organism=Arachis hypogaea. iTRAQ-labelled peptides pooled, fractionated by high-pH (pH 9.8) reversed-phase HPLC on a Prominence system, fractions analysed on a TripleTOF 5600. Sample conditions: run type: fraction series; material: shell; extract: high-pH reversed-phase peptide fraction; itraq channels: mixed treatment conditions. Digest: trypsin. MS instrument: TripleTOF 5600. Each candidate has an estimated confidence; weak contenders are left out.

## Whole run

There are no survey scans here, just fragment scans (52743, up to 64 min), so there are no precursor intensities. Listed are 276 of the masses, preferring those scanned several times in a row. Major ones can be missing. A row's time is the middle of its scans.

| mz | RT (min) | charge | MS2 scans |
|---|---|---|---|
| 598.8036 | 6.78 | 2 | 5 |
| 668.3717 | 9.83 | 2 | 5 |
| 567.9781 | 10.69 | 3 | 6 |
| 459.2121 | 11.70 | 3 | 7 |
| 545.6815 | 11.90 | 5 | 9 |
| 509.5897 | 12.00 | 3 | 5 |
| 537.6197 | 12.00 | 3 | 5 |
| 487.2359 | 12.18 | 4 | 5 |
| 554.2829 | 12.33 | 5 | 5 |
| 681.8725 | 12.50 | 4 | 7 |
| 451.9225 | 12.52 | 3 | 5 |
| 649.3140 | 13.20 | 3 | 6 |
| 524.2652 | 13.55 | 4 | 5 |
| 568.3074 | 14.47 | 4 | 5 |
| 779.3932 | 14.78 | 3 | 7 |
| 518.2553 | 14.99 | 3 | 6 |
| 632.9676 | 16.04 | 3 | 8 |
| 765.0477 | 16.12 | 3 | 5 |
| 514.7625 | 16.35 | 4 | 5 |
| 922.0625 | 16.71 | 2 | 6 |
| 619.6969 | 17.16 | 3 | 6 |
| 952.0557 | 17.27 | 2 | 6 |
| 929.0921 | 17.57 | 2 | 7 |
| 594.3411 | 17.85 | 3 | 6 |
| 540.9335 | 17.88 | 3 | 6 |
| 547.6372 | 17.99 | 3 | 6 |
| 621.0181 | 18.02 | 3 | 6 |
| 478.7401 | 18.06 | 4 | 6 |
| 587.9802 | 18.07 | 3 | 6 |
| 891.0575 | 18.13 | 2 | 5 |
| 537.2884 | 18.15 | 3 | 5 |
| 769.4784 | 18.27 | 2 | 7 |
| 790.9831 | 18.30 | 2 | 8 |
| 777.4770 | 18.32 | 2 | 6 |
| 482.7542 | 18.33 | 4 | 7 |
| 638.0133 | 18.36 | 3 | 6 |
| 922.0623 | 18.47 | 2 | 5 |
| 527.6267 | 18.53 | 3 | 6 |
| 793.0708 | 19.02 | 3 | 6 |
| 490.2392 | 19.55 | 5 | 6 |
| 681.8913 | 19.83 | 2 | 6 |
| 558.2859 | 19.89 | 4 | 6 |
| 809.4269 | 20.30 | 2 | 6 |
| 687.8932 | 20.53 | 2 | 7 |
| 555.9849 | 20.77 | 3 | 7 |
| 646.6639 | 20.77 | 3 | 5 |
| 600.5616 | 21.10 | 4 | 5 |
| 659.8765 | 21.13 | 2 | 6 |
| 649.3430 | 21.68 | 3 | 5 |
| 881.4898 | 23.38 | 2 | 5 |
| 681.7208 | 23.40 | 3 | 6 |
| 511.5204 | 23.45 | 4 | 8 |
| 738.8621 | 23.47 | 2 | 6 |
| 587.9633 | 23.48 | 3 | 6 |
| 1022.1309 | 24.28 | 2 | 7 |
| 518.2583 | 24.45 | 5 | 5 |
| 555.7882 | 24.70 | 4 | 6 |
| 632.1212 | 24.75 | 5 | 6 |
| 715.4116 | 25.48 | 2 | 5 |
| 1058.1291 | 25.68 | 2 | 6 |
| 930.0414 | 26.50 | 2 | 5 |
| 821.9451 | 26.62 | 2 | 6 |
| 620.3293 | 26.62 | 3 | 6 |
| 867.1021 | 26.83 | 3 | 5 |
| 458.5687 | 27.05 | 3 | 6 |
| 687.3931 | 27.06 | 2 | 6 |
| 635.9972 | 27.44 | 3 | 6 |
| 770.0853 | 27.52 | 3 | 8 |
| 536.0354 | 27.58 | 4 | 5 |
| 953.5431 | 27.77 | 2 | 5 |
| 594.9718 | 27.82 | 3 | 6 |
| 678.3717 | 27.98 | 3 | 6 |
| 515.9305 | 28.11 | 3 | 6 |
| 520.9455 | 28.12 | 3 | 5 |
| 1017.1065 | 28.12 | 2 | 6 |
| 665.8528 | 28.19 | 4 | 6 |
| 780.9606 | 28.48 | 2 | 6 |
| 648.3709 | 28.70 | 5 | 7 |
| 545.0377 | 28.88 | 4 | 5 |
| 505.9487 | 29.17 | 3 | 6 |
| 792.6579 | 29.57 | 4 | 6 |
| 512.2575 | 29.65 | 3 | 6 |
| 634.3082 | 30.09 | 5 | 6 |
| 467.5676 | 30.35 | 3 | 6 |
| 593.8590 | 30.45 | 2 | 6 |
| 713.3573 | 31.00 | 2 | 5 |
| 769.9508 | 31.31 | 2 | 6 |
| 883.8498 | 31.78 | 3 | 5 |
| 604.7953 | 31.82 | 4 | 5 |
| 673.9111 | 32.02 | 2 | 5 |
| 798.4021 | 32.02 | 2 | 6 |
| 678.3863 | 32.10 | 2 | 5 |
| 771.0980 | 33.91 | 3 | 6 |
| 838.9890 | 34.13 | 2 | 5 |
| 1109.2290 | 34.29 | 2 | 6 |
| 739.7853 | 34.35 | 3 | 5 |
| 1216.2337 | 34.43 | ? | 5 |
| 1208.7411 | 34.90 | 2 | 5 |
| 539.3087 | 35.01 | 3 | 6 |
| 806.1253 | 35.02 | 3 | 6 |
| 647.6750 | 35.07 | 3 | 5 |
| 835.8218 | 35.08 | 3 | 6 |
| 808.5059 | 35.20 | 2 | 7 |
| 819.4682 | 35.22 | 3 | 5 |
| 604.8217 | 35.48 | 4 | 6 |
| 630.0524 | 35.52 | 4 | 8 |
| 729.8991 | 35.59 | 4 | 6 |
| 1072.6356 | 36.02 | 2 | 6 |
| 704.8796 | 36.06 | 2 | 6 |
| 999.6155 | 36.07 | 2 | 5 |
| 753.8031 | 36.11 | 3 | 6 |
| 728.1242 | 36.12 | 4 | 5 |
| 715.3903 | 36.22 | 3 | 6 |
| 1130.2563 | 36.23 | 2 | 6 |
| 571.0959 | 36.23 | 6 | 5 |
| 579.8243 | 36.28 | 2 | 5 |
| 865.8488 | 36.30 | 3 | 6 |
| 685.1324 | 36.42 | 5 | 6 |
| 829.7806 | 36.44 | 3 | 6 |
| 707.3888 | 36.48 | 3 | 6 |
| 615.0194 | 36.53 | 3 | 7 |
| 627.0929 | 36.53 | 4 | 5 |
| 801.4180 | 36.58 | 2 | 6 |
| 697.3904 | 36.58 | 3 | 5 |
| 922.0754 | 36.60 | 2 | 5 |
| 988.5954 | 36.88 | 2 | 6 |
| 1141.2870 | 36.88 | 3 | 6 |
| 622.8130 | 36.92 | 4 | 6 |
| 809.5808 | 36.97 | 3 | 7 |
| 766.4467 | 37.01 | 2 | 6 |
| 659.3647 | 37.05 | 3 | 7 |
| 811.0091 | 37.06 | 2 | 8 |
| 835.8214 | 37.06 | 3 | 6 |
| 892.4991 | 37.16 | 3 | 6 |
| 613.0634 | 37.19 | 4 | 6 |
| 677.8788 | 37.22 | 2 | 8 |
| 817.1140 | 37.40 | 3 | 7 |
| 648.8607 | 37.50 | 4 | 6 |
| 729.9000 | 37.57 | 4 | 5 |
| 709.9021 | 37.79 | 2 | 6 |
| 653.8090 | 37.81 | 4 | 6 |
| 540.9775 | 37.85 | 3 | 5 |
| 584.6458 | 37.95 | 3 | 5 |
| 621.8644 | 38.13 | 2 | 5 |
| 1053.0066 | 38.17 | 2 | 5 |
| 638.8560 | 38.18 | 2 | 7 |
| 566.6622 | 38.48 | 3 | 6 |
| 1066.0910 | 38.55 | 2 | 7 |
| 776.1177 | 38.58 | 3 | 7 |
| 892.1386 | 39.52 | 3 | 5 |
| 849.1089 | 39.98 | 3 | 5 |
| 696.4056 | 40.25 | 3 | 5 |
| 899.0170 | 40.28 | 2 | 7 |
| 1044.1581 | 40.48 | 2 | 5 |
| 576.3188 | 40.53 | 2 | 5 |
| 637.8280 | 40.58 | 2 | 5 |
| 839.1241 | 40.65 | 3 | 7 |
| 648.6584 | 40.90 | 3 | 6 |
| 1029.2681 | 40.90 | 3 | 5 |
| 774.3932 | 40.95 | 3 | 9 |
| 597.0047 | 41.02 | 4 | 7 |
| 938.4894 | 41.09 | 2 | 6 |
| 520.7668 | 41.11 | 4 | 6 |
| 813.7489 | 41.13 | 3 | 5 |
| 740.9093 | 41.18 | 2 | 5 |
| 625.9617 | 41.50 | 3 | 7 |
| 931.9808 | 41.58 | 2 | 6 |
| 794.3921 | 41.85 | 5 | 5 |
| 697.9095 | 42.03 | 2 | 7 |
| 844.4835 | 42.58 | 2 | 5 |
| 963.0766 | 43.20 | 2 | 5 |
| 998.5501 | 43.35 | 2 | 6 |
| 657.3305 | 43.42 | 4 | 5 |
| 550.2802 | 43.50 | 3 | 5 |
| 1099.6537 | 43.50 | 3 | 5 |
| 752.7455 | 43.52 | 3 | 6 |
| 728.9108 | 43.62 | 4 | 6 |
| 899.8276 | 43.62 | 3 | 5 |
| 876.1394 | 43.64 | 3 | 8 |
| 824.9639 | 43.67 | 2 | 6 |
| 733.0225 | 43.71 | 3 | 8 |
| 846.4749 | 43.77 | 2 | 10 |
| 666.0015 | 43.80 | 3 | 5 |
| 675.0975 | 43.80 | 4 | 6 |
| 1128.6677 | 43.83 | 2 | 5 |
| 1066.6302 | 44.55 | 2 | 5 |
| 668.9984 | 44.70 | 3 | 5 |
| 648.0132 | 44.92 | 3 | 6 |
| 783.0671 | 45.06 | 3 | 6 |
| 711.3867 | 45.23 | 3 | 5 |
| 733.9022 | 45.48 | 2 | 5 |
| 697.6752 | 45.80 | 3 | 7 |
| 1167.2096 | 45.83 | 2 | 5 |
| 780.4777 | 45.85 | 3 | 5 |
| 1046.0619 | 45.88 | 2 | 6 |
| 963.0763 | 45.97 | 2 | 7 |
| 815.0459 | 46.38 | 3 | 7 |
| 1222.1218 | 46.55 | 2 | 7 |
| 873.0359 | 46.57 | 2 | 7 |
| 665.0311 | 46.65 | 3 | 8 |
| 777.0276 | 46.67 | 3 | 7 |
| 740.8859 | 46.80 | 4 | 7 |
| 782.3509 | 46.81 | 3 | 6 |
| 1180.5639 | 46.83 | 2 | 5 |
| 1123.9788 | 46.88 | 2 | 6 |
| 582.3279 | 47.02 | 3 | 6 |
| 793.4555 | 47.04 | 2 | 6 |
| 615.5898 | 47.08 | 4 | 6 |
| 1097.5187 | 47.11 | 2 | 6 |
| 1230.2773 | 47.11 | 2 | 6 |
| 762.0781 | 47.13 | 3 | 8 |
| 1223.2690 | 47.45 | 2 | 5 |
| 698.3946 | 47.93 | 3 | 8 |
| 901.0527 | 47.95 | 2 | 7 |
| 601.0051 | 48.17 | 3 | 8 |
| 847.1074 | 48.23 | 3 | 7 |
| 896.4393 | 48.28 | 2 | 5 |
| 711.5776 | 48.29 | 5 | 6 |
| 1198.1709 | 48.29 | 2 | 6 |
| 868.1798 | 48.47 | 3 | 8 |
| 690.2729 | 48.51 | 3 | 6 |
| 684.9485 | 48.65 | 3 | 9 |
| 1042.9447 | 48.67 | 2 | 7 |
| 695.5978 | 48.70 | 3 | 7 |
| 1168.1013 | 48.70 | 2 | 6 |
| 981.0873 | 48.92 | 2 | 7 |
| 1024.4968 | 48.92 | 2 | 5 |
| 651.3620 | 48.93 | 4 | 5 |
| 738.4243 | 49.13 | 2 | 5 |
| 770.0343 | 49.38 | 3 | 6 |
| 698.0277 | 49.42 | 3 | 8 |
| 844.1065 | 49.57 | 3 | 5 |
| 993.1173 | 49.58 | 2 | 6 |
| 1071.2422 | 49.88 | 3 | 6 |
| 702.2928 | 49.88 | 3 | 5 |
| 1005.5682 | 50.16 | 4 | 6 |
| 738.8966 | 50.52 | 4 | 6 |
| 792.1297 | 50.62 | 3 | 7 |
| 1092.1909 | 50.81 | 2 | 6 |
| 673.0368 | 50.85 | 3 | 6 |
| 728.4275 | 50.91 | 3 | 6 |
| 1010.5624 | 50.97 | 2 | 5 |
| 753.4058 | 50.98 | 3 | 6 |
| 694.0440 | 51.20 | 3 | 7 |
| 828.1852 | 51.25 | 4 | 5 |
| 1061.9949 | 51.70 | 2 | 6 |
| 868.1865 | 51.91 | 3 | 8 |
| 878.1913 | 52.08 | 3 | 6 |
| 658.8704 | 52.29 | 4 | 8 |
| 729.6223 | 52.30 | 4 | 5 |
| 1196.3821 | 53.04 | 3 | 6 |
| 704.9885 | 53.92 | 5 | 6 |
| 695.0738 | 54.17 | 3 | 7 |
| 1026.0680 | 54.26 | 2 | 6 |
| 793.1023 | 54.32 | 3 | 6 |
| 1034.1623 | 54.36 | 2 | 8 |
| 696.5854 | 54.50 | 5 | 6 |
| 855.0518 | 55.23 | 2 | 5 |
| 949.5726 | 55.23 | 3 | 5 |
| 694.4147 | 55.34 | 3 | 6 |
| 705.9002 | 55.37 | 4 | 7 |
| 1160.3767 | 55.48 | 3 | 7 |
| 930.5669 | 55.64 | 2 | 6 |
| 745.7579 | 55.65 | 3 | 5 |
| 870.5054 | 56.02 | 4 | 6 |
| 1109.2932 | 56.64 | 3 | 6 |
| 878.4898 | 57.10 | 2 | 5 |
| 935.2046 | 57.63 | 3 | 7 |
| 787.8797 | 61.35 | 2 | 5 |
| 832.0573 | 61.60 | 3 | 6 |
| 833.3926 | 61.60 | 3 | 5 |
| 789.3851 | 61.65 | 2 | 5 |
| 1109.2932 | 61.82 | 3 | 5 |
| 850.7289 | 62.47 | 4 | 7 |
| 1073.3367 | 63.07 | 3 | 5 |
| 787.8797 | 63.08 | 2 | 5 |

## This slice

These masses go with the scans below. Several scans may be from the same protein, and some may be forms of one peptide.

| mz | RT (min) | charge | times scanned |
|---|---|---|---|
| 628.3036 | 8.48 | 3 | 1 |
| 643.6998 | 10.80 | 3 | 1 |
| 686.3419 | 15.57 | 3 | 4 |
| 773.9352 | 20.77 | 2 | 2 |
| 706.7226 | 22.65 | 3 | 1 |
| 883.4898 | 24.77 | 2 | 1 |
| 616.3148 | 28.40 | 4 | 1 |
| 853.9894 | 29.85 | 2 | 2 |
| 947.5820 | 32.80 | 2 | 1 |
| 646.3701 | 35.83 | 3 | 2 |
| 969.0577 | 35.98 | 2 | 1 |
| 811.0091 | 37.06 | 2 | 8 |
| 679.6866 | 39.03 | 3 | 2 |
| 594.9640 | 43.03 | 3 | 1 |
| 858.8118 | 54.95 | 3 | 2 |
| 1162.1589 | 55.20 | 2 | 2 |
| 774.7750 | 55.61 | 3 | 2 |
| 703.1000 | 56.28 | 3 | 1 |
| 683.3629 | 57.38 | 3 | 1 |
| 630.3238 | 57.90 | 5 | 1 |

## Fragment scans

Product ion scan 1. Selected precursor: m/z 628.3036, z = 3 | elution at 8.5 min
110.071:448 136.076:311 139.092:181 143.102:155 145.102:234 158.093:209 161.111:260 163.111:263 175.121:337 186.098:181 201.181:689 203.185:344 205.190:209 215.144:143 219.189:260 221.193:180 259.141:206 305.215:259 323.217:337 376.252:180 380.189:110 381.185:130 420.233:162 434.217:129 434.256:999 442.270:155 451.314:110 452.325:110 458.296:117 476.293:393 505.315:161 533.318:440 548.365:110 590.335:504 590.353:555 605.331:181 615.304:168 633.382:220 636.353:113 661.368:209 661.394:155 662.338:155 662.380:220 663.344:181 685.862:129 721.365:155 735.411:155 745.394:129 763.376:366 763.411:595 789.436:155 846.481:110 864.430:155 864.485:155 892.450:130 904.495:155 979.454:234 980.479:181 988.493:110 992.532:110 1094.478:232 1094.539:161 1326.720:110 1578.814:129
Labelled peaks: 175.12 is y1+ +R, 605.33 is y5+, 662.34 is y6+ +G, 892.45 is y8+ +ET, 979.45 is y9+ +S, 1094.48 is y10+ +D, 434.26 is b1+ +[iTRAQ8plex]-E, 533.32 is b2+ +V, 590.35 is b3+ +G, 661.39 is b4+ +A, 789.44 is b5+ +Q, 158.09 is y1-NH3+, 259.14 is y2-NH3+, 745.39 is y7-H2O+, 305.22 is cleaved tag
Leading candidate: [iTRAQ8plex]-EVGAQDSETGESLTR
Estimated probability: 99%
Alternative assignments: none
Source protein: C2 domain-containing protein (Ahy_A01g004639, A0A445EWQ0)

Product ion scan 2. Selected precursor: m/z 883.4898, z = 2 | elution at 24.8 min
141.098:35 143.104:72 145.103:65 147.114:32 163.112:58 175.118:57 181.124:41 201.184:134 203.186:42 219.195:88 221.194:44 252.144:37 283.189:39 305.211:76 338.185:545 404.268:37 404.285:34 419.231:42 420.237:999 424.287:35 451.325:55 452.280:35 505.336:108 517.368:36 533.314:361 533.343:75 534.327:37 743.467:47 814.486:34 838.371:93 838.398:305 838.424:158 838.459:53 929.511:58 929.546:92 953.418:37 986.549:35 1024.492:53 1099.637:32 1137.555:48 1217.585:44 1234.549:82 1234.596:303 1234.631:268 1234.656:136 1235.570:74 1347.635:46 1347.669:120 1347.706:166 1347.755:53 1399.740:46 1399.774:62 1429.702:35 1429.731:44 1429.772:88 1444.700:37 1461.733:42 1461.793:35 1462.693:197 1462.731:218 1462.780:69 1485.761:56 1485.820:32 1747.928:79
Labelled peaks: 175.12 is y1+ +R, 338.19 is y2+ +Y, 838.40 is y7+, 420.24 is b1+ +[iTRAQ8plex]-D, 533.31 is b2+ +I, 743.47 is b4+ +PI, 814.49 is b5+ +A, 505.34 is a2+, 305.21 is cleaved tag
Leading candidate: [iTRAQ8plex]-DIPIANGINTDYR
Estimated probability: 99%
Alternative assignments: none
Source protein: Amine oxidase (Ahy_B08g090339, A0A444Y056)

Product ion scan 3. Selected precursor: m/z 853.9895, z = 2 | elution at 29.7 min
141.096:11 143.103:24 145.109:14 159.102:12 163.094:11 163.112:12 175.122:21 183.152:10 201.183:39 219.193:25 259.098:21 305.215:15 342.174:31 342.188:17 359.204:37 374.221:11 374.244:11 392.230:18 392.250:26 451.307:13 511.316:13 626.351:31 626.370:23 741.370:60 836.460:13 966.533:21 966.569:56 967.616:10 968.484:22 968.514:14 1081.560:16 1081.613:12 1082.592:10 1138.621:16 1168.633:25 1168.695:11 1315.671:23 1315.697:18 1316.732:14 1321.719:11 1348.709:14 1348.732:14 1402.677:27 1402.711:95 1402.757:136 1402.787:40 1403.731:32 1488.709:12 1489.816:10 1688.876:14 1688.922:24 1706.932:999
Labelled peaks: 175.12 is y1+ +R, 359.20 is y3+ +PS, 626.37 is y6+ +GPI, 966.57 is y9+ +LNL, 1081.61 is y10+ +D, 1168.63 is y11+ +S, 1315.70 is y12+ +F, 392.25 is b1+ +[iTRAQ8plex]-S, 626.35 is b3+ +FS, 741.37 is b4+ +D, 968.51 is b6+ +LN, 1138.62 is b8+ +LG, 1348.73 is b10+ +PI, 342.17 is y3-NH3+, 836.46 is b5-H2O+, 511.32 is a2+, 305.22 is cleaved tag
Leading candidate: [iTRAQ8plex]-SFSDLNLGPIPSR
Estimated probability: 99%
Alternative assignments: none
Source protein: Subtilisin-like protease SBT1.6 (Ahy_B03g067950, A0A445A862)

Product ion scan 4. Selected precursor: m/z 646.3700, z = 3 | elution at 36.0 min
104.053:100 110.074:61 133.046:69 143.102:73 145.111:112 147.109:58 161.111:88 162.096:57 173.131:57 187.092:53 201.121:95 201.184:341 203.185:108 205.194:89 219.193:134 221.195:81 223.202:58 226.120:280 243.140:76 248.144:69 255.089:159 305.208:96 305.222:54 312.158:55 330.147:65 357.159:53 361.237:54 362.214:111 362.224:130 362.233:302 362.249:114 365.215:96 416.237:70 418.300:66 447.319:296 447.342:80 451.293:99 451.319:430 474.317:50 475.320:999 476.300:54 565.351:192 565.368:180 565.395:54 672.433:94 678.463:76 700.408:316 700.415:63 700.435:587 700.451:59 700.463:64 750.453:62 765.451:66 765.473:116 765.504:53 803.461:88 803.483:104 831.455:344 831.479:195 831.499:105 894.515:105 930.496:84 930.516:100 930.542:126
Labelled peaks: 451.32 is y1+ +K[iTRAQ8plex], 565.37 is y2+ +N, 765.47 is y4+ +SI, 894.52 is y5+ +E, 362.23 is b1+ +[iTRAQ8plex]-G, 475.32 is b2+ +L, 700.44 is b4+ +PQ, 831.48 is b5+ +M, 930.54 is b6+ +V, 447.32 is a2+, 672.43 is a4+, 803.48 is a5+, 357.16 is PQM internal, 104.05 is immonium M
Leading candidate: [iTRAQ8plex]-GLPQMVIESINK[iTRAQ8plex]
Estimated probability: 99%
Alternative assignments: none
Source protein: Actin-related protein 4 (Ahy_B09g095325, A0A444XDK0)

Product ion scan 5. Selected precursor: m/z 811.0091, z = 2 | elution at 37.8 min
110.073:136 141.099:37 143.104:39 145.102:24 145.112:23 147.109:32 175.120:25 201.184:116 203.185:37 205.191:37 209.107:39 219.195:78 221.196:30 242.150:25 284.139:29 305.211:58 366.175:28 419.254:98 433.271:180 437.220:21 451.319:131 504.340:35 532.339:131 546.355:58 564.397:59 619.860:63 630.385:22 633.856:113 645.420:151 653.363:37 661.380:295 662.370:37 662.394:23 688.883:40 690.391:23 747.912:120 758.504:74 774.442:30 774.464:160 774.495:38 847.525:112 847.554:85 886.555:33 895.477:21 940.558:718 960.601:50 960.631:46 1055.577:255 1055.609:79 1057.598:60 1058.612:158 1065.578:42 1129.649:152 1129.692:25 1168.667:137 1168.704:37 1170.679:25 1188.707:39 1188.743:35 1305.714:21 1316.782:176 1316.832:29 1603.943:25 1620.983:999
Labelled peaks: 451.32 is y1+ +K[iTRAQ8plex], 564.40 is y2+ +L, 847.53 is y4+ +PW, 960.63 is y5+ +L, 1188.74 is y7+ +LD, 433.27 is b1+ +[iTRAQ8plex]-Q, 546.36 is b2+ +L, 661.38 is b3+ +D, 774.46 is b4+ +L, 1057.60 is b6+ +PW, 1170.68 is b7+ +L, 1058.61 is y6-NH3+, 1620.98 is prec+, 305.21 is cleaved tag
Leading candidate: [iTRAQ8plex]-QLDLPWLK[iTRAQ8plex]
Estimated probability: 99%
Alternative assignments: none
Source protein: Tyrosinase copper-binding domain-containing protein (Ahy_A03g010959, A0A445DP80)

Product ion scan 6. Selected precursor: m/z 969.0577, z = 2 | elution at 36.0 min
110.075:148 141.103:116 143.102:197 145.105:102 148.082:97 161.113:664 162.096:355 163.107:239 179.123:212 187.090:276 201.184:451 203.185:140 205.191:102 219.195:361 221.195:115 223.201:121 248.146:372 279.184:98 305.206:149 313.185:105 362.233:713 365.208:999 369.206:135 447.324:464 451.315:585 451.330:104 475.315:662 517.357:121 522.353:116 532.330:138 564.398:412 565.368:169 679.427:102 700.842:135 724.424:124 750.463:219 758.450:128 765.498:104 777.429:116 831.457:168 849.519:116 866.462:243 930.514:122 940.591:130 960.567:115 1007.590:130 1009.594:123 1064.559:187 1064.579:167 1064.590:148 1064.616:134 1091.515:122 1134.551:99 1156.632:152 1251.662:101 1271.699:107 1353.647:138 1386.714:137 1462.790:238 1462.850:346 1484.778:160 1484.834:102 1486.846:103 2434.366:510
Same neutral mass as scan 4, in a different charge state and at about the same time. Shared peaks include that scan's b1+, b2+, y1+ and y2+.
Labelled peaks: 451.32 is y1+ +K[iTRAQ8plex], 565.37 is y2+ +N, 1007.59 is y6+, 1462.85 is y10+, 362.23 is b1+ +[iTRAQ8plex]-G, 475.32 is b2+ +L, 831.46 is b5+ +PQM, 1486.85 is b11+, 447.32 is a2+, 960.57 is prec-NH3++
Leading candidate: [iTRAQ8plex]-GLPQMVIESINK[iTRAQ8plex]
Estimated probability: 98%
Alternative assignments: none
Source protein: Actin-related protein 4 (Ahy_B09g095325, A0A444XDK0)

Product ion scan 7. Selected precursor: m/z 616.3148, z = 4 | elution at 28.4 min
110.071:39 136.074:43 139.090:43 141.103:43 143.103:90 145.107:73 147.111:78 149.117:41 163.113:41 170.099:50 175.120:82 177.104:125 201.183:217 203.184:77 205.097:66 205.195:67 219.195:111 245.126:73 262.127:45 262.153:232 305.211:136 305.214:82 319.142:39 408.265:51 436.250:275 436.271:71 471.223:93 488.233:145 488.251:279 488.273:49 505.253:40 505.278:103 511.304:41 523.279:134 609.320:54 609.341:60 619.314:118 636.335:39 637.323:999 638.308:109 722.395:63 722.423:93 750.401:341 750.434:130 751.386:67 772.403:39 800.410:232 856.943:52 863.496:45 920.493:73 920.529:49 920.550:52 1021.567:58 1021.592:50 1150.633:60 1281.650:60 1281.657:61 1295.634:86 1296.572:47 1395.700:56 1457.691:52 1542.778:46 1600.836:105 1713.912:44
Labelled peaks: 175.12 is y1+ +R, 262.15 is y2+ +S, 488.25 is y4+ +PE, 920.55 is y5+ +K[iTRAQ8plex], 1021.59 is y6+ +T, 511.30 is y6++, 1150.63 is y7+ +E, 1281.66 is y8+ +M, 1395.70 is y9+ +N, 800.41 is y11++ +GF, 856.94 is y12++ +I, 609.34 is y13+++ +L, 436.25 is b1+ +[iTRAQ8plex]-M, 523.28 is b2+ +S, 637.32 is b3+ +N, 750.40 is b4+ +L, 863.50 is b5+ +I, 920.53 is b6+ +G, 1542.78 is b11+, 245.13 is y2-NH3+, 471.22 is y4-NH3+, 505.28 is b2-H2O+, 619.31 is b3-H2O+, 1295.63 is b9-NH3+, 408.27 is a1+, 177.10 is GF-CO internal, 205.10 is GF internal, 319.14 is GFN internal, 305.21 is cleaved tag
Leading candidate: [iTRAQ8plex]-MSNLIGFNMETK[iTRAQ8plex]PESR
Estimated probability: 99%
Alternative assignments: none
Source protein: Eukaryotic translation initiation factor 3 subunit A (Ahy_B06g081995, A0A444YMJ1)

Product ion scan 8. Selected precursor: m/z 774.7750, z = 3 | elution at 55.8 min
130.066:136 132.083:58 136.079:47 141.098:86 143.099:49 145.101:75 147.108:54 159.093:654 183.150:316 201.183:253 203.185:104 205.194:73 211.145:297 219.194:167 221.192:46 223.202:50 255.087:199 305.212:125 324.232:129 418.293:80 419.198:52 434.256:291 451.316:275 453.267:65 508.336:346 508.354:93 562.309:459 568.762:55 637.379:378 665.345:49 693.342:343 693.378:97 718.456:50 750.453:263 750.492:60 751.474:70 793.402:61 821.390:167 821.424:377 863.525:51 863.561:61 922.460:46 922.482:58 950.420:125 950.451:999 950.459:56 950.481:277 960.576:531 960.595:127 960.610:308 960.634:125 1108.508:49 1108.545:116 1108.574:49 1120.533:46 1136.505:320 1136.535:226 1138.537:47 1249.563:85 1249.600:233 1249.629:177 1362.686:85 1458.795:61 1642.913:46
Labelled peaks: 451.32 is y1+ +K[iTRAQ8plex], 508.34 is y2+ +G, 637.38 is y3+ +E, 750.45 is y4+ +L, 863.56 is y5+ +L, 960.61 is y6+ +P, 434.26 is b1+ +[iTRAQ8plex]-E, 562.31 is b2+ +Q, 693.34 is b3+ +M, 821.42 is b4+ +Q, 950.46 is b5+ +E, 1136.54 is b6+ +W, 1249.63 is b7+ +L, 1362.69 is b8+ +I, 922.46 is a5+, 1108.55 is a6+, 453.27 is PLLE internal, 159.09 is immonium W, 305.21 is cleaved tag
Leading candidate: [iTRAQ8plex]-EQMQEWLIPLLEGK[iTRAQ8plex]
Estimated probability: 99%
Alternative assignments: none
Source protein: Acyl-CoA dehydrogenase IBR3 (Ahy_Scaffold6g108257, A0A444WQ05)

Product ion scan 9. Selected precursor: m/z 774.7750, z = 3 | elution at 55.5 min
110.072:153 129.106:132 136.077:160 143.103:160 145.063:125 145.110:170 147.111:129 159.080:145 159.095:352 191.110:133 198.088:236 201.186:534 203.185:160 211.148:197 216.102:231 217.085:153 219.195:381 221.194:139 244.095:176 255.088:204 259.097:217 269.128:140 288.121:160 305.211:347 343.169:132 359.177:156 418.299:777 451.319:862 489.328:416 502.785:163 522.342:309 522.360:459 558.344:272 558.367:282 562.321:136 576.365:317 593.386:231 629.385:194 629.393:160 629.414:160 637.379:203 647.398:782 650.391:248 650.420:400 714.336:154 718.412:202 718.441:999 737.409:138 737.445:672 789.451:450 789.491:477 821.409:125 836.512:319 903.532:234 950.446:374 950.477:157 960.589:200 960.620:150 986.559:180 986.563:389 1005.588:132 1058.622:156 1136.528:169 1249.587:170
Same precursor as scan 8 and at about the same time. Recurring here: that scan's b2+, b4+, b5+, b6+, y1+, y3+ and y6+.
Labelled peaks: 451.32 is y1+ +K[iTRAQ8plex], 637.38 is y3+ +EG, 960.59 is y6+ +PLL, 562.32 is b2+ +[iTRAQ8plex]-EQ, 821.41 is b4+ +MQ, 950.45 is b5+ +E, 1136.53 is b6+ +W, 305.21 is cleaved tag
Leading candidate: [iTRAQ8plex]-EQMQEWLIPLLEGK[iTRAQ8plex]
Estimated probability: 90%
Alternative assignments: none
Source protein: Acyl-CoA dehydrogenase IBR3 (Ahy_Scaffold6g108257, A0A444WQ05)
Apparently also in the isolation window: [iTRAQ8plex]-LASAAANTVTDAAEAVGHAGYEVGADASGVVSGAAK[iTRAQ8plex]/5 at m/z 774.21, with 489.33 is b2+, 576.37 is b3+, 593.39 is y3+, 647.40 is b4+, 718.44 is b5+, 737.45 is y5+, 836.51 is y6+

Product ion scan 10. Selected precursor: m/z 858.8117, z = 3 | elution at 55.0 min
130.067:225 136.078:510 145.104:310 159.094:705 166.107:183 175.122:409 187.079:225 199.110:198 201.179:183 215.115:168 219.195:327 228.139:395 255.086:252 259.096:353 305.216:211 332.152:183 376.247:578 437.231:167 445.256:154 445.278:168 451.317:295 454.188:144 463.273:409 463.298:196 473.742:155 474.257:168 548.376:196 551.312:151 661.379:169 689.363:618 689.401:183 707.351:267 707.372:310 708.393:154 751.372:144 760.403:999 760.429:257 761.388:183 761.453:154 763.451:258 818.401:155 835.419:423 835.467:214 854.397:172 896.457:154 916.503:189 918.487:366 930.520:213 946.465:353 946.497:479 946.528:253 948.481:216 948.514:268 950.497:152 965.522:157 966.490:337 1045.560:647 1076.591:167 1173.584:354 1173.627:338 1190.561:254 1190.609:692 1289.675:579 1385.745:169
Labelled peaks: no assignments
Leading candidate: no peptide assigned

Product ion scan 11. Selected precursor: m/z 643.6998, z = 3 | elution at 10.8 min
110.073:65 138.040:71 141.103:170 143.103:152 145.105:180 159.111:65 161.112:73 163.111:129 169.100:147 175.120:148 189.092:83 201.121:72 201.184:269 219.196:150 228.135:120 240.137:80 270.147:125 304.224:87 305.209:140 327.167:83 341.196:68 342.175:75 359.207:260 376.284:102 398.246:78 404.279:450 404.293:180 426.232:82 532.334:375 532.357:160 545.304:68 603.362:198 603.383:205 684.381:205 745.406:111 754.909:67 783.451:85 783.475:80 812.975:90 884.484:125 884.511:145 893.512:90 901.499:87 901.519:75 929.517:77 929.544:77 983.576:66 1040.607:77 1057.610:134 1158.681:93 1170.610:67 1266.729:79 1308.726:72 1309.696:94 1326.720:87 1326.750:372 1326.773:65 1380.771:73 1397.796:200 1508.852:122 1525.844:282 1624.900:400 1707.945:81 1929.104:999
Labelled peaks: 175.12 is y1+ +R, 359.21 is y3+ +PS, 901.52 is y8+, 1057.61 is y10+ +GV, 1158.68 is y11+ +T, 1326.75 is y13+ +PA, 1397.80 is y14+ +A, 1525.84 is y15+ +Q, 404.28 is b1+ +[iTRAQ8plex]-V, 532.33 is b2+ +Q, 603.38 is b3+ +A, 929.54 is b7+, 341.20 is y3-H2O+, 342.18 is y3-NH3+, 684.38 is y6-NH3+, 783.45 is y7-NH3+, 884.48 is y8-NH3+, 983.58 is y9-NH3+, 1308.73 is y13-H2O+, 1309.70 is y13-NH3+, 1380.77 is y14-NH3+, 754.91 is y15-NH3++, 376.28 is a1+, 240.14 is APA internal, 270.15 is PAT internal, 327.17 is PATG internal
Leading candidate: [iTRAQ8plex]-VQAPATGVTVSVRPSR
Estimated probability: 99%
Alternative assignments: none
Source protein: Subtilisin-like protease SBT1.6 (Ahy_B03g067950, A0A445A862)

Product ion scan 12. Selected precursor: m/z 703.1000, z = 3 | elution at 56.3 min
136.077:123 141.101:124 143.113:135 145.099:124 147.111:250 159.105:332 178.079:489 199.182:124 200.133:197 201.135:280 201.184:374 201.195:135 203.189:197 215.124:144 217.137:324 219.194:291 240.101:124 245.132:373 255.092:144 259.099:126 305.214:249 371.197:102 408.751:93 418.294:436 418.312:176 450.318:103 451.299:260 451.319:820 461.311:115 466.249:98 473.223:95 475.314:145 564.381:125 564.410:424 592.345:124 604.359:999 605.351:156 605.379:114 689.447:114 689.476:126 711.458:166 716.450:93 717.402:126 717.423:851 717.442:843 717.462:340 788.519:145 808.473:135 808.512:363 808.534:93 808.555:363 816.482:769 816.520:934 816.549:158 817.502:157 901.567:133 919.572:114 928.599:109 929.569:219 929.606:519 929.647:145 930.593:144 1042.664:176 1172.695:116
Labelled peaks: 451.32 is y1+ +K[iTRAQ8plex], 564.41 is y2+ +I, 711.46 is y3+ +F, 808.53 is y4+ +P, 418.29 is b1+ +[iTRAQ8plex]-L, 475.31 is b2+ +G, 604.36 is b3+ +E, 717.44 is b4+ +L, 816.52 is b5+ +V, 929.61 is b6+ +L, 1042.66 is b7+ +L, 919.57 is y5-NH3+, 808.47 is y11-NH3++, 689.45 is a4+, 788.52 is a5+, 305.21 is cleaved tag
Leading candidate: [iTRAQ8plex]-LGELVLLEQPFIK[iTRAQ8plex]
Estimated probability: 99%
Alternative assignments: none
Source protein: Elongation factor Ts, mitochondrial (EFTS, A0A444YZQ9)

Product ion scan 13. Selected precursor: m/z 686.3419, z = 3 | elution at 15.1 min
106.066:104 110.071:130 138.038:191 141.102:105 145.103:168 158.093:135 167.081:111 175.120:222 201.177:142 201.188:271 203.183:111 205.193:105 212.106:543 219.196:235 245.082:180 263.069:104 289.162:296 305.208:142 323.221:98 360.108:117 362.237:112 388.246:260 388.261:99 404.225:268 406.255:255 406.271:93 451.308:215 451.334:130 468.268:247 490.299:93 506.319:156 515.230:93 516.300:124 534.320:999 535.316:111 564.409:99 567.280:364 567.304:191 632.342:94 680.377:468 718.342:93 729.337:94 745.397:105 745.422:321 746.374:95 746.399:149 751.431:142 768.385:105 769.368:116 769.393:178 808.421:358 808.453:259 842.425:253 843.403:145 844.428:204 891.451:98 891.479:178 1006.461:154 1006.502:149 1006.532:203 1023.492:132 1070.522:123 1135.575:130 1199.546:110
Labelled peaks: 175.12 is y1+ +R, 404.23 is y4+ +SAA, 567.28 is y5+ +Y, 680.38 is y6+ +L, 808.42 is y8+ +GA, 1199.55 is y11+ +EDM[Oxidation], 406.26 is b1+ +[iTRAQ8plex]-T, 534.32 is b2+ +Q, 745.42 is b4+ +PN, 158.09 is y1-NH3+, 1006.50 is y10-CH4SO+, 516.30 is b2-H2O+, 506.32 is a2+
Leading candidate: [iTRAQ8plex]-TQPNIEDM[Oxidation]GALYSAAR
Estimated probability: 99%
Alternative assignments: none
Source protein: Tyrosinase copper-binding domain-containing protein (Ahy_A03g010959, A0A445DP80)

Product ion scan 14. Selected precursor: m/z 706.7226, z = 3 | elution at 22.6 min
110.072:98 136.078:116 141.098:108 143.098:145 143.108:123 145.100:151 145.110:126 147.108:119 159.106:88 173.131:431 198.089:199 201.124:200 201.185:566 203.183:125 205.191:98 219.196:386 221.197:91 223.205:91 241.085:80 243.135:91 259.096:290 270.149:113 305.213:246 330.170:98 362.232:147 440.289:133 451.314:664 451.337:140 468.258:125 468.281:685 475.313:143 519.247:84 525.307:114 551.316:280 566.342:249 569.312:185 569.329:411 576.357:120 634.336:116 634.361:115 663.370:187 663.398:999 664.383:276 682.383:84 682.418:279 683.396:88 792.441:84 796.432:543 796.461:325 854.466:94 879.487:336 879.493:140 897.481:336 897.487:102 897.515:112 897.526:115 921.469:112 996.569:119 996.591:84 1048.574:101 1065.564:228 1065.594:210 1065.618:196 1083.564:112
Labelled peaks: 451.31 is y1+ +K[iTRAQ8plex], 566.34 is y2+ +D, 663.40 is y3+ +P, 792.44 is y4+ +E, 921.47 is y5+ +E, 468.28 is b1+ +[iTRAQ8plex]-Y, 569.33 is b2+ +T, 682.42 is b3+ +L, 796.46 is b4+ +N, 897.49 is b5+ +T, 996.57 is b6+ +V, 551.32 is b2-H2O+, 879.49 is b5-H2O+, 1065.59 is b7-H2O+, 440.29 is a1+, 136.08 is immonium Y, 305.21 is cleaved tag
Leading candidate: [iTRAQ8plex]-YTLNTVSLEEPDK[iTRAQ8plex] as its M+1 isotope
Estimated probability: 99%
Alternative assignments: none
Source protein: Amine oxidase (Ahy_B08g090339, A0A444Y056)

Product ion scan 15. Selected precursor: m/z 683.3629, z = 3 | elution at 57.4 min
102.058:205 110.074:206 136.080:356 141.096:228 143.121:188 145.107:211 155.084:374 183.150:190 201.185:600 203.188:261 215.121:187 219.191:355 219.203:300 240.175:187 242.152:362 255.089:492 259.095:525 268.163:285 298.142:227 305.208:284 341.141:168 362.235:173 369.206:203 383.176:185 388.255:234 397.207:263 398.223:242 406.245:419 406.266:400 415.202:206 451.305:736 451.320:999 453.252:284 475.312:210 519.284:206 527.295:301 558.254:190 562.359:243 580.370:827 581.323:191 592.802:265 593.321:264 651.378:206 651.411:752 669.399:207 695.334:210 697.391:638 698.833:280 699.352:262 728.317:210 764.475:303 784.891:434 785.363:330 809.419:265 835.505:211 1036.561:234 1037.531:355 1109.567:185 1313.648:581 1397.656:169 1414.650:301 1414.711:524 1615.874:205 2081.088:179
Labelled peaks: 451.32 is y1+ +K[iTRAQ8plex], 580.37 is y2+ +E, 651.41 is y3+ +A, 593.32 is y7++, 259.10 is b2+ +EE, 699.35 is b9++, 562.36 is y2-H2O+
Leading candidate: EETK[iTRAQ8plex]ALYEEAEK[iTRAQ8plex]
Estimated probability: 40%
Alternative assignments: none
Source protein: Eukaryotic translation initiation factor 3 subunit A (Ahy_B06g081995, A0A444YMJ1), if the peptide is right

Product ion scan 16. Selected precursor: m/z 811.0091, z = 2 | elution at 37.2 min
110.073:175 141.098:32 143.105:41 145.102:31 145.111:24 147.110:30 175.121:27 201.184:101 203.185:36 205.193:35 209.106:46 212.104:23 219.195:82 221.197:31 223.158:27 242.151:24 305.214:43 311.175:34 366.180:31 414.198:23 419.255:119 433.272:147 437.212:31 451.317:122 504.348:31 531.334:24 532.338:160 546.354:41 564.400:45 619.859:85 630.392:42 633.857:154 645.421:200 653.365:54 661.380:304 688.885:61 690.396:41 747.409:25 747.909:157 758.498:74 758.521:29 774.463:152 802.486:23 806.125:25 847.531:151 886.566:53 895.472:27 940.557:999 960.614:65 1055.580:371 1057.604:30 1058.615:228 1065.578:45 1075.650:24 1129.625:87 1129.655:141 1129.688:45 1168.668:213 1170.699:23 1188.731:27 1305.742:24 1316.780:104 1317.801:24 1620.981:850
Same precursor as scan 5. The peaks in common include scan 5's b4+, b6+, b7+, y1+, y2+, y4+, y5+ and y7+.
Labelled peaks: 451.32 is y1+ +K[iTRAQ8plex], 564.40 is y2+ +L, 847.53 is y4+ +PW, 960.61 is y5+ +L, 1075.65 is y6+ +D, 1188.73 is y7+ +L, 433.27 is b1+ +[iTRAQ8plex]-Q, 546.35 is b2+ +L, 661.38 is b3+ +D, 774.46 is b4+ +L, 1057.60 is b6+ +PW, 1170.70 is b7+ +L, 1058.62 is y6-NH3+, 802.49 is prec-NH3++, 1620.98 is prec+, 305.21 is cleaved tag
Leading candidate: [iTRAQ8plex]-QLDLPWLK[iTRAQ8plex]
Estimated probability: 99%
Alternative assignments: none
Source protein: Tyrosinase copper-binding domain-containing protein (Ahy_A03g010959, A0A445DP80)

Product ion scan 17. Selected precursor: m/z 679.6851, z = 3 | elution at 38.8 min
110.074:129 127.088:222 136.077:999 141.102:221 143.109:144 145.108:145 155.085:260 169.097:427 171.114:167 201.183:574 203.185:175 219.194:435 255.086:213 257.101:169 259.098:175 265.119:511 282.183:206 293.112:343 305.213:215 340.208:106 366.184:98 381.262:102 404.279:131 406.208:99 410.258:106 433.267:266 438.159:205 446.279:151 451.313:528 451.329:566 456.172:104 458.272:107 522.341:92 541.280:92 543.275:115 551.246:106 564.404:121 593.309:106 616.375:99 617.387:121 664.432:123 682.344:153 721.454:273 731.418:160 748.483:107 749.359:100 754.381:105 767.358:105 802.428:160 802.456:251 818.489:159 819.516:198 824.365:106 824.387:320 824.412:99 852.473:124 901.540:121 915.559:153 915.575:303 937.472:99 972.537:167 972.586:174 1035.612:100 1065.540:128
Labelled peaks: 446.28 is y4+, 616.38 is y6+ +VA, 731.42 is y7+ +D, 802.43 is y8+ +A, 972.54 is y10+ +AV, 433.27 is b1+ +[iTRAQ8plex]-Q, 593.31 is b2+ +C[Carbamidomethyl], 767.36 is b4+ +SS, 824.39 is b5+ +G, 937.47 is b6+ +L, 1065.54 is b7+ +Q, 749.36 is b4-H2O+, 305.21 is cleaved tag
Leading candidate: [iTRAQ8plex]-QC[Carbamidomethyl]SSGLQAVADVAASIR
Estimated probability: 90%
Alternative assignments: none
Source protein: acetyl-CoA C-acyltransferase (PKT, A0A0R4UXQ1)

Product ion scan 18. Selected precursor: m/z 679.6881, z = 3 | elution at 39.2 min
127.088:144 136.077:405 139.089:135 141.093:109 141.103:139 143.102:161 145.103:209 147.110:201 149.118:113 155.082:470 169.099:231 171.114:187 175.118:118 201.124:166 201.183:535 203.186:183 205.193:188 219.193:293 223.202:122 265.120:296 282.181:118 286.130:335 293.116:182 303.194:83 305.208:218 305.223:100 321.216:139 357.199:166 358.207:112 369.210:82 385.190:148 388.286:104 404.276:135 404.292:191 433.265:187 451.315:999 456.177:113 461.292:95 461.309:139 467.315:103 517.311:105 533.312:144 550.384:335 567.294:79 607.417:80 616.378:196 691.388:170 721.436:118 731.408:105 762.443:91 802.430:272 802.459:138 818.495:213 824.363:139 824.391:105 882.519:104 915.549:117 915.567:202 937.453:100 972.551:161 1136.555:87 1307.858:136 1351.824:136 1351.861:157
Same precursor as scan 17 and at about the same time. Recurring here: scan 17's b1+, b5+, b6+, y6+, y7+, y8+ and y10+.
Labelled peaks: 175.12 is y1+ +R, 517.31 is y5+, 616.38 is y6+ +V, 731.41 is y7+ +D, 802.43 is y8+ +A, 972.55 is y10+ +AV, 433.27 is b1+ +[iTRAQ8plex]-Q, 824.39 is b5+, 937.45 is b6+ +L, 1136.56 is b8+ +QA, 358.21 is y3-NH3+, 357.20 is y7-H2O++
Leading candidate: [iTRAQ8plex]-QC[Carbamidomethyl]SSGLQAVADVAASIR
Estimated probability: 90%
Alternative assignments: none
Source protein: acetyl-CoA C-acyltransferase (PKT, A0A0R4UXQ1)

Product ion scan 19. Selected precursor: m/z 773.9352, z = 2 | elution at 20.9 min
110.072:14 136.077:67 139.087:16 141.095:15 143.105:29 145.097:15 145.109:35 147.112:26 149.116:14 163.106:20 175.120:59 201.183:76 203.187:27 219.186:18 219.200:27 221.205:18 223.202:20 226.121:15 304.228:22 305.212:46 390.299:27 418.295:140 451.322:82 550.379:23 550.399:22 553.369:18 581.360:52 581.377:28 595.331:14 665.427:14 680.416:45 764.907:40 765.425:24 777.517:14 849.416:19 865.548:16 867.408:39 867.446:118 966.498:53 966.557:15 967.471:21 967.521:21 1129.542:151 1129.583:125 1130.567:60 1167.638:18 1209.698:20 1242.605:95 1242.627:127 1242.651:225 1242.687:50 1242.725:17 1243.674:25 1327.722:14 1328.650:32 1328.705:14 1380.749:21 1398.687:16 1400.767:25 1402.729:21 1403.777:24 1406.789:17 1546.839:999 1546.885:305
Labelled peaks: 175.12 is y1+ +R, 595.33 is y5+, 867.45 is y8+ +GSQ, 966.50 is y9+ +V, 1129.58 is y10+ +Y, 418.30 is b1+ +[iTRAQ8plex]-L, 581.36 is b2+ +Y, 680.42 is b3+ +V, 1209.70 is b9+, 849.42 is y8-H2O+, 390.30 is a1+, 553.37 is a2+, 765.43 is prec-NH3++, 136.08 is immonium Y, 305.21 is cleaved tag
Leading candidate: [iTRAQ8plex]-LYVGSQSLGYR
Estimated probability: 99%
Alternative assignments: none
Source protein: Actin-related protein 4 (Ahy_B09g095325, A0A444XDK0)

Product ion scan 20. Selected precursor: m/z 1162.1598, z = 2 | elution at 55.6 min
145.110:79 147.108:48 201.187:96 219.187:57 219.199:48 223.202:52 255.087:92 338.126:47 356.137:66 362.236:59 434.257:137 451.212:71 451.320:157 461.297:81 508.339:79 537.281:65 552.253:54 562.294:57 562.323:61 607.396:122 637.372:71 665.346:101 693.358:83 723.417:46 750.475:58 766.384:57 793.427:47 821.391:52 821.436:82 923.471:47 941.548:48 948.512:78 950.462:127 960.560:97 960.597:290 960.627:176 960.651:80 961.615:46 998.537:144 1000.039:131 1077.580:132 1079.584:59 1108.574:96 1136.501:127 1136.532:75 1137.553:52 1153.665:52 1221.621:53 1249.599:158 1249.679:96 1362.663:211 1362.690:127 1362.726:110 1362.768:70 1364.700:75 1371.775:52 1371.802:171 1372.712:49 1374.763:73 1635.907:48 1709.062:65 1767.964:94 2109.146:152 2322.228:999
Labelled peaks: 451.32 is y1+ +K[iTRAQ8plex], 508.34 is y2+ +G, 637.37 is y3+ +E, 750.48 is y4+ +L, 960.60 is y6+ +PL, 434.26 is b1+ +[iTRAQ8plex]-E, 562.32 is b2+ +Q, 693.36 is b3+ +M, 950.46 is b5+ +QE, 1136.53 is b6+ +W, 1249.60 is b7+ +L, 1362.69 is b8+ +I, 1221.62 is a7+
Leading candidate: [iTRAQ8plex]-EQMQEWLIPLLEGK[iTRAQ8plex] as its M+1 isotope
Estimated probability: 99%
Alternative assignments: none
Source protein: Acyl-CoA dehydrogenase IBR3 (Ahy_Scaffold6g108257, A0A444WQ05)

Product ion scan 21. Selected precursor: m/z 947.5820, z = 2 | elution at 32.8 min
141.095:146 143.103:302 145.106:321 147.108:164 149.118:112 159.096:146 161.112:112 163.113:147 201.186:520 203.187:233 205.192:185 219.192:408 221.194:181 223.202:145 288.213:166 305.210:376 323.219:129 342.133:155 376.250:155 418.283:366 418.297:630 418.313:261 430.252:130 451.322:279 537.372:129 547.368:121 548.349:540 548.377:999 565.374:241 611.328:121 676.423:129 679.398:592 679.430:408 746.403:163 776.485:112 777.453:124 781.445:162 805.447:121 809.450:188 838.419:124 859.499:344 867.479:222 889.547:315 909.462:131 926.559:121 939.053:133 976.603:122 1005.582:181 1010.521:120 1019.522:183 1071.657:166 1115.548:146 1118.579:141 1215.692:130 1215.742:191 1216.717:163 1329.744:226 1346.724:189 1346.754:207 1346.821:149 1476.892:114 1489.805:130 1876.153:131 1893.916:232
Labelled peaks: 451.32 is y1+ +K[iTRAQ8plex], 548.38 is y2+ +P, 676.42 is y3+ +Q, 1005.58 is y6+ +SLE, 1215.74 is y8+ +PI, 1329.74 is y9+ +N, 418.30 is b1+ +[iTRAQ8plex]-L, 565.37 is b2+ +F, 679.40 is b3+ +N, 889.55 is b5+ +PI, 1346.75 is b9+, 1071.66 is b7-H2O+, 537.37 is a2+, 939.05 is prec-NH3++
Leading candidate: [iTRAQ8plex]-LFNPISLEQPK[iTRAQ8plex]
Estimated probability: 99%
Alternative assignments: none
Source protein: Amine oxidase (Ahy_B08g090339, A0A444Y056)

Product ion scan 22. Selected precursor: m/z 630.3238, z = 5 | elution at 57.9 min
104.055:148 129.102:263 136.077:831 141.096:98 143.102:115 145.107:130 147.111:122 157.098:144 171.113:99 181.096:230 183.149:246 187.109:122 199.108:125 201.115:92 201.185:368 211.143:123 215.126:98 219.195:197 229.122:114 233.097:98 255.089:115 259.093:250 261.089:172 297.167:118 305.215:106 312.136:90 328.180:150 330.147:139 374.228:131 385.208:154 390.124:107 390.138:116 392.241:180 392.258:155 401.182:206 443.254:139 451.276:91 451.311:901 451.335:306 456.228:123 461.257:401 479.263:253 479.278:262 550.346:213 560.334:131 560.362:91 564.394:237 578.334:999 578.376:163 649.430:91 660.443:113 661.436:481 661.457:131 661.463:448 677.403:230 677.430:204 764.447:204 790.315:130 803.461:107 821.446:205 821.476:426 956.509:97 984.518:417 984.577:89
Labelled peaks: 451.31 is y1+ +K[iTRAQ8plex], 564.39 is y2+ +L, 661.46 is y3+ +P, 392.24 is b1+ +[iTRAQ8plex]-S, 479.28 is b2+ +S, 578.33 is b3+ +V, 677.40 is b4+ +V, 764.45 is b5+ +S, 821.48 is b6+ +G, 984.52 is b7+ +Y, 461.26 is b2-H2O+, 560.33 is b3-H2O+, 803.46 is b6-H2O+, 451.28 is a2+, 550.35 is a3+, 183.15 is PL-CO internal, 211.14 is PL internal, 261.09 is ME internal, 312.14 is PTM-H2O internal, 330.15 is PTM internal, 401.18 is PTMA internal, 104.06 is immonium M, 136.08 is immonium Y
Leading candidate: [iTRAQ8plex]-SSVVSGYPTMAMEEMVGVLDVPLK[iTRAQ8plex]
Estimated probability: 90%
Alternative assignments: none
Source protein: Amine oxidase (Ahy_B08g090339, A0A444Y056)

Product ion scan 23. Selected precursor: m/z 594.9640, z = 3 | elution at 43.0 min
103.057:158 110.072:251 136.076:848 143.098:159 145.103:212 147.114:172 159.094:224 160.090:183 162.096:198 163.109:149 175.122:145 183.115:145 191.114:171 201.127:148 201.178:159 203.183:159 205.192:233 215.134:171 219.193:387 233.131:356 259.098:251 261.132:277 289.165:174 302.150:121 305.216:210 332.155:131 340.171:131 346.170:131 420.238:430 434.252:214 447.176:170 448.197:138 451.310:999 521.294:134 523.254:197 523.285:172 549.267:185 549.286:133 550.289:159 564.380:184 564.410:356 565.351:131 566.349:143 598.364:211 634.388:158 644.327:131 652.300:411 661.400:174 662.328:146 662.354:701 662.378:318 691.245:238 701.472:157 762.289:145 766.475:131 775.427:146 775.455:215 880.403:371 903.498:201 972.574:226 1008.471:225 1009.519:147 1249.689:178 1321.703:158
Labelled peaks: 175.12 is y1+ +R, 289.17 is y2+ +N, 523.25 is y4+ +SF, 652.30 is y5+ +E, 880.40 is y7+ +EV, 1008.47 is y8+ +Q, 420.24 is b1+ +[iTRAQ8plex]-D, 549.29 is b2+ +E, 662.38 is b3+ +L, 775.46 is b4+ +I, 903.50 is b5+ +Q, 521.29 is a2+
Leading candidate: [iTRAQ8plex]-DELIQEVESFNR
Estimated probability: 99%
Alternative assignments: none
Source protein: Protein-lysine N-methyltransferase Ahy_B04g071885 (Ahy_B04g071885, A0A444ZLW1)

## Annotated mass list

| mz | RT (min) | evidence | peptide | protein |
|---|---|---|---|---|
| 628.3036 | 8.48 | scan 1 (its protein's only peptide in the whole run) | [iTRAQ8plex]-EVGAQDSETGESLTR | C2 domain-containing protein (A0A445EWQ0) (rests on one peptide) |
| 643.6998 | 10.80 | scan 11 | [iTRAQ8plex]-VQAPATGVTVSVRPSR | Subtilisin-like protease SBT1.6 (A0A445A862) |
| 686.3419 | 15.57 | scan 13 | [iTRAQ8plex]-TQPNIEDM[Oxidation]GALYSAAR | Tyrosinase copper-binding domain-containing protein (A0A445DP80) |
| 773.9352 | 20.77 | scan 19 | [iTRAQ8plex]-LYVGSQSLGYR | Actin-related protein 4 (A0A444XDK0) |
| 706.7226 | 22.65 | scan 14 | [iTRAQ8plex]-YTLNTVSLEEPDK[iTRAQ8plex] as its M+1 isotope | Amine oxidase (A0A444Y056) |
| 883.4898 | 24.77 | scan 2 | [iTRAQ8plex]-DIPIANGINTDYR | Amine oxidase (A0A444Y056) |
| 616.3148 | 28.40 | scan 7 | [iTRAQ8plex]-MSNLIGFNMETK[iTRAQ8plex]PESR | Eukaryotic translation initiation factor 3 subunit A (A0A444YMJ1) |
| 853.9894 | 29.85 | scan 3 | [iTRAQ8plex]-SFSDLNLGPIPSR | Subtilisin-like protease SBT1.6 (A0A445A862) |
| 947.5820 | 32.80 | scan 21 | [iTRAQ8plex]-LFNPISLEQPK[iTRAQ8plex] | Amine oxidase (A0A444Y056) |
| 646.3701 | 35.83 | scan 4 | [iTRAQ8plex]-GLPQMVIESINK[iTRAQ8plex] | Actin-related protein 4 (A0A444XDK0) |
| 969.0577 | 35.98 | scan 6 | [iTRAQ8plex]-GLPQMVIESINK[iTRAQ8plex] | Actin-related protein 4 (A0A444XDK0) |
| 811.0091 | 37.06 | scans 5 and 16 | [iTRAQ8plex]-QLDLPWLK[iTRAQ8plex] | Tyrosinase copper-binding domain-containing protein (A0A445DP80) |
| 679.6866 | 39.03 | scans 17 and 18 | [iTRAQ8plex]-QC[Carbamidomethyl]SSGLQAVADVAASIR | PKT |
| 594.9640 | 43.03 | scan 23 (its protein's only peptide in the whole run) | [iTRAQ8plex]-DELIQEVESFNR | Protein-lysine N-methyltransferase Ahy_B04g071885 (A0A444ZLW1) (rests on one peptide) |
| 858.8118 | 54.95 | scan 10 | unlabelled | - |
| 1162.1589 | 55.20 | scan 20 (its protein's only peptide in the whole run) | [iTRAQ8plex]-EQMQEWLIPLLEGK[iTRAQ8plex] as its M+1 isotope | Acyl-CoA dehydrogenase IBR3 (A0A444WQ05) (rests on one peptide) |
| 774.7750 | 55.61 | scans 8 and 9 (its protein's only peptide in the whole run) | [iTRAQ8plex]-EQMQEWLIPLLEGK[iTRAQ8plex] | Acyl-CoA dehydrogenase IBR3 (A0A444WQ05) (rests on one peptide) |
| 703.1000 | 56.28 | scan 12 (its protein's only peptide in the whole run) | [iTRAQ8plex]-LGELVLLEQPFIK[iTRAQ8plex] | EFTS (rests on one peptide) |
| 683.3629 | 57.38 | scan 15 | EETK[iTRAQ8plex]ALYEEAEK[iTRAQ8plex] (only a guess) | Eukaryotic translation initiation factor 3 subunit A (A0A444YMJ1), if the peptide is right |
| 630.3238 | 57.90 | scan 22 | [iTRAQ8plex]-SSVVSGYPTMAMEEMVGVLDVPLK[iTRAQ8plex] | Amine oxidase (A0A444Y056) |

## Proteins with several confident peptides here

- Scans 2, 14, 21 and 22: 4 peptides of Amine oxidase (Ahy_B08g090339, A0A444Y056). These scans cover residues 112-124, 169-192, 272-284 and 296-306 of its 737 residues.
- Scans 3 and 11: 2 peptides of Subtilisin-like protease SBT1.6 (Ahy_B03g067950, A0A445A862). These scans cover residues 152-164 and 708-723 of its 779 residues.
- Scans 4, 6 and 19: 2 peptides of Actin-related protein 4 (Ahy_B09g095325, A0A444XDK0). These scans cover residues 73-83 and 334-345 of its 439 residues.
- Scans 5, 13 and 16: 2 peptides of Tyrosinase copper-binding domain-containing protein (Ahy_A03g010959, A0A445DP80). These scans cover residues 331-346 and 411-418 of its 573 residues.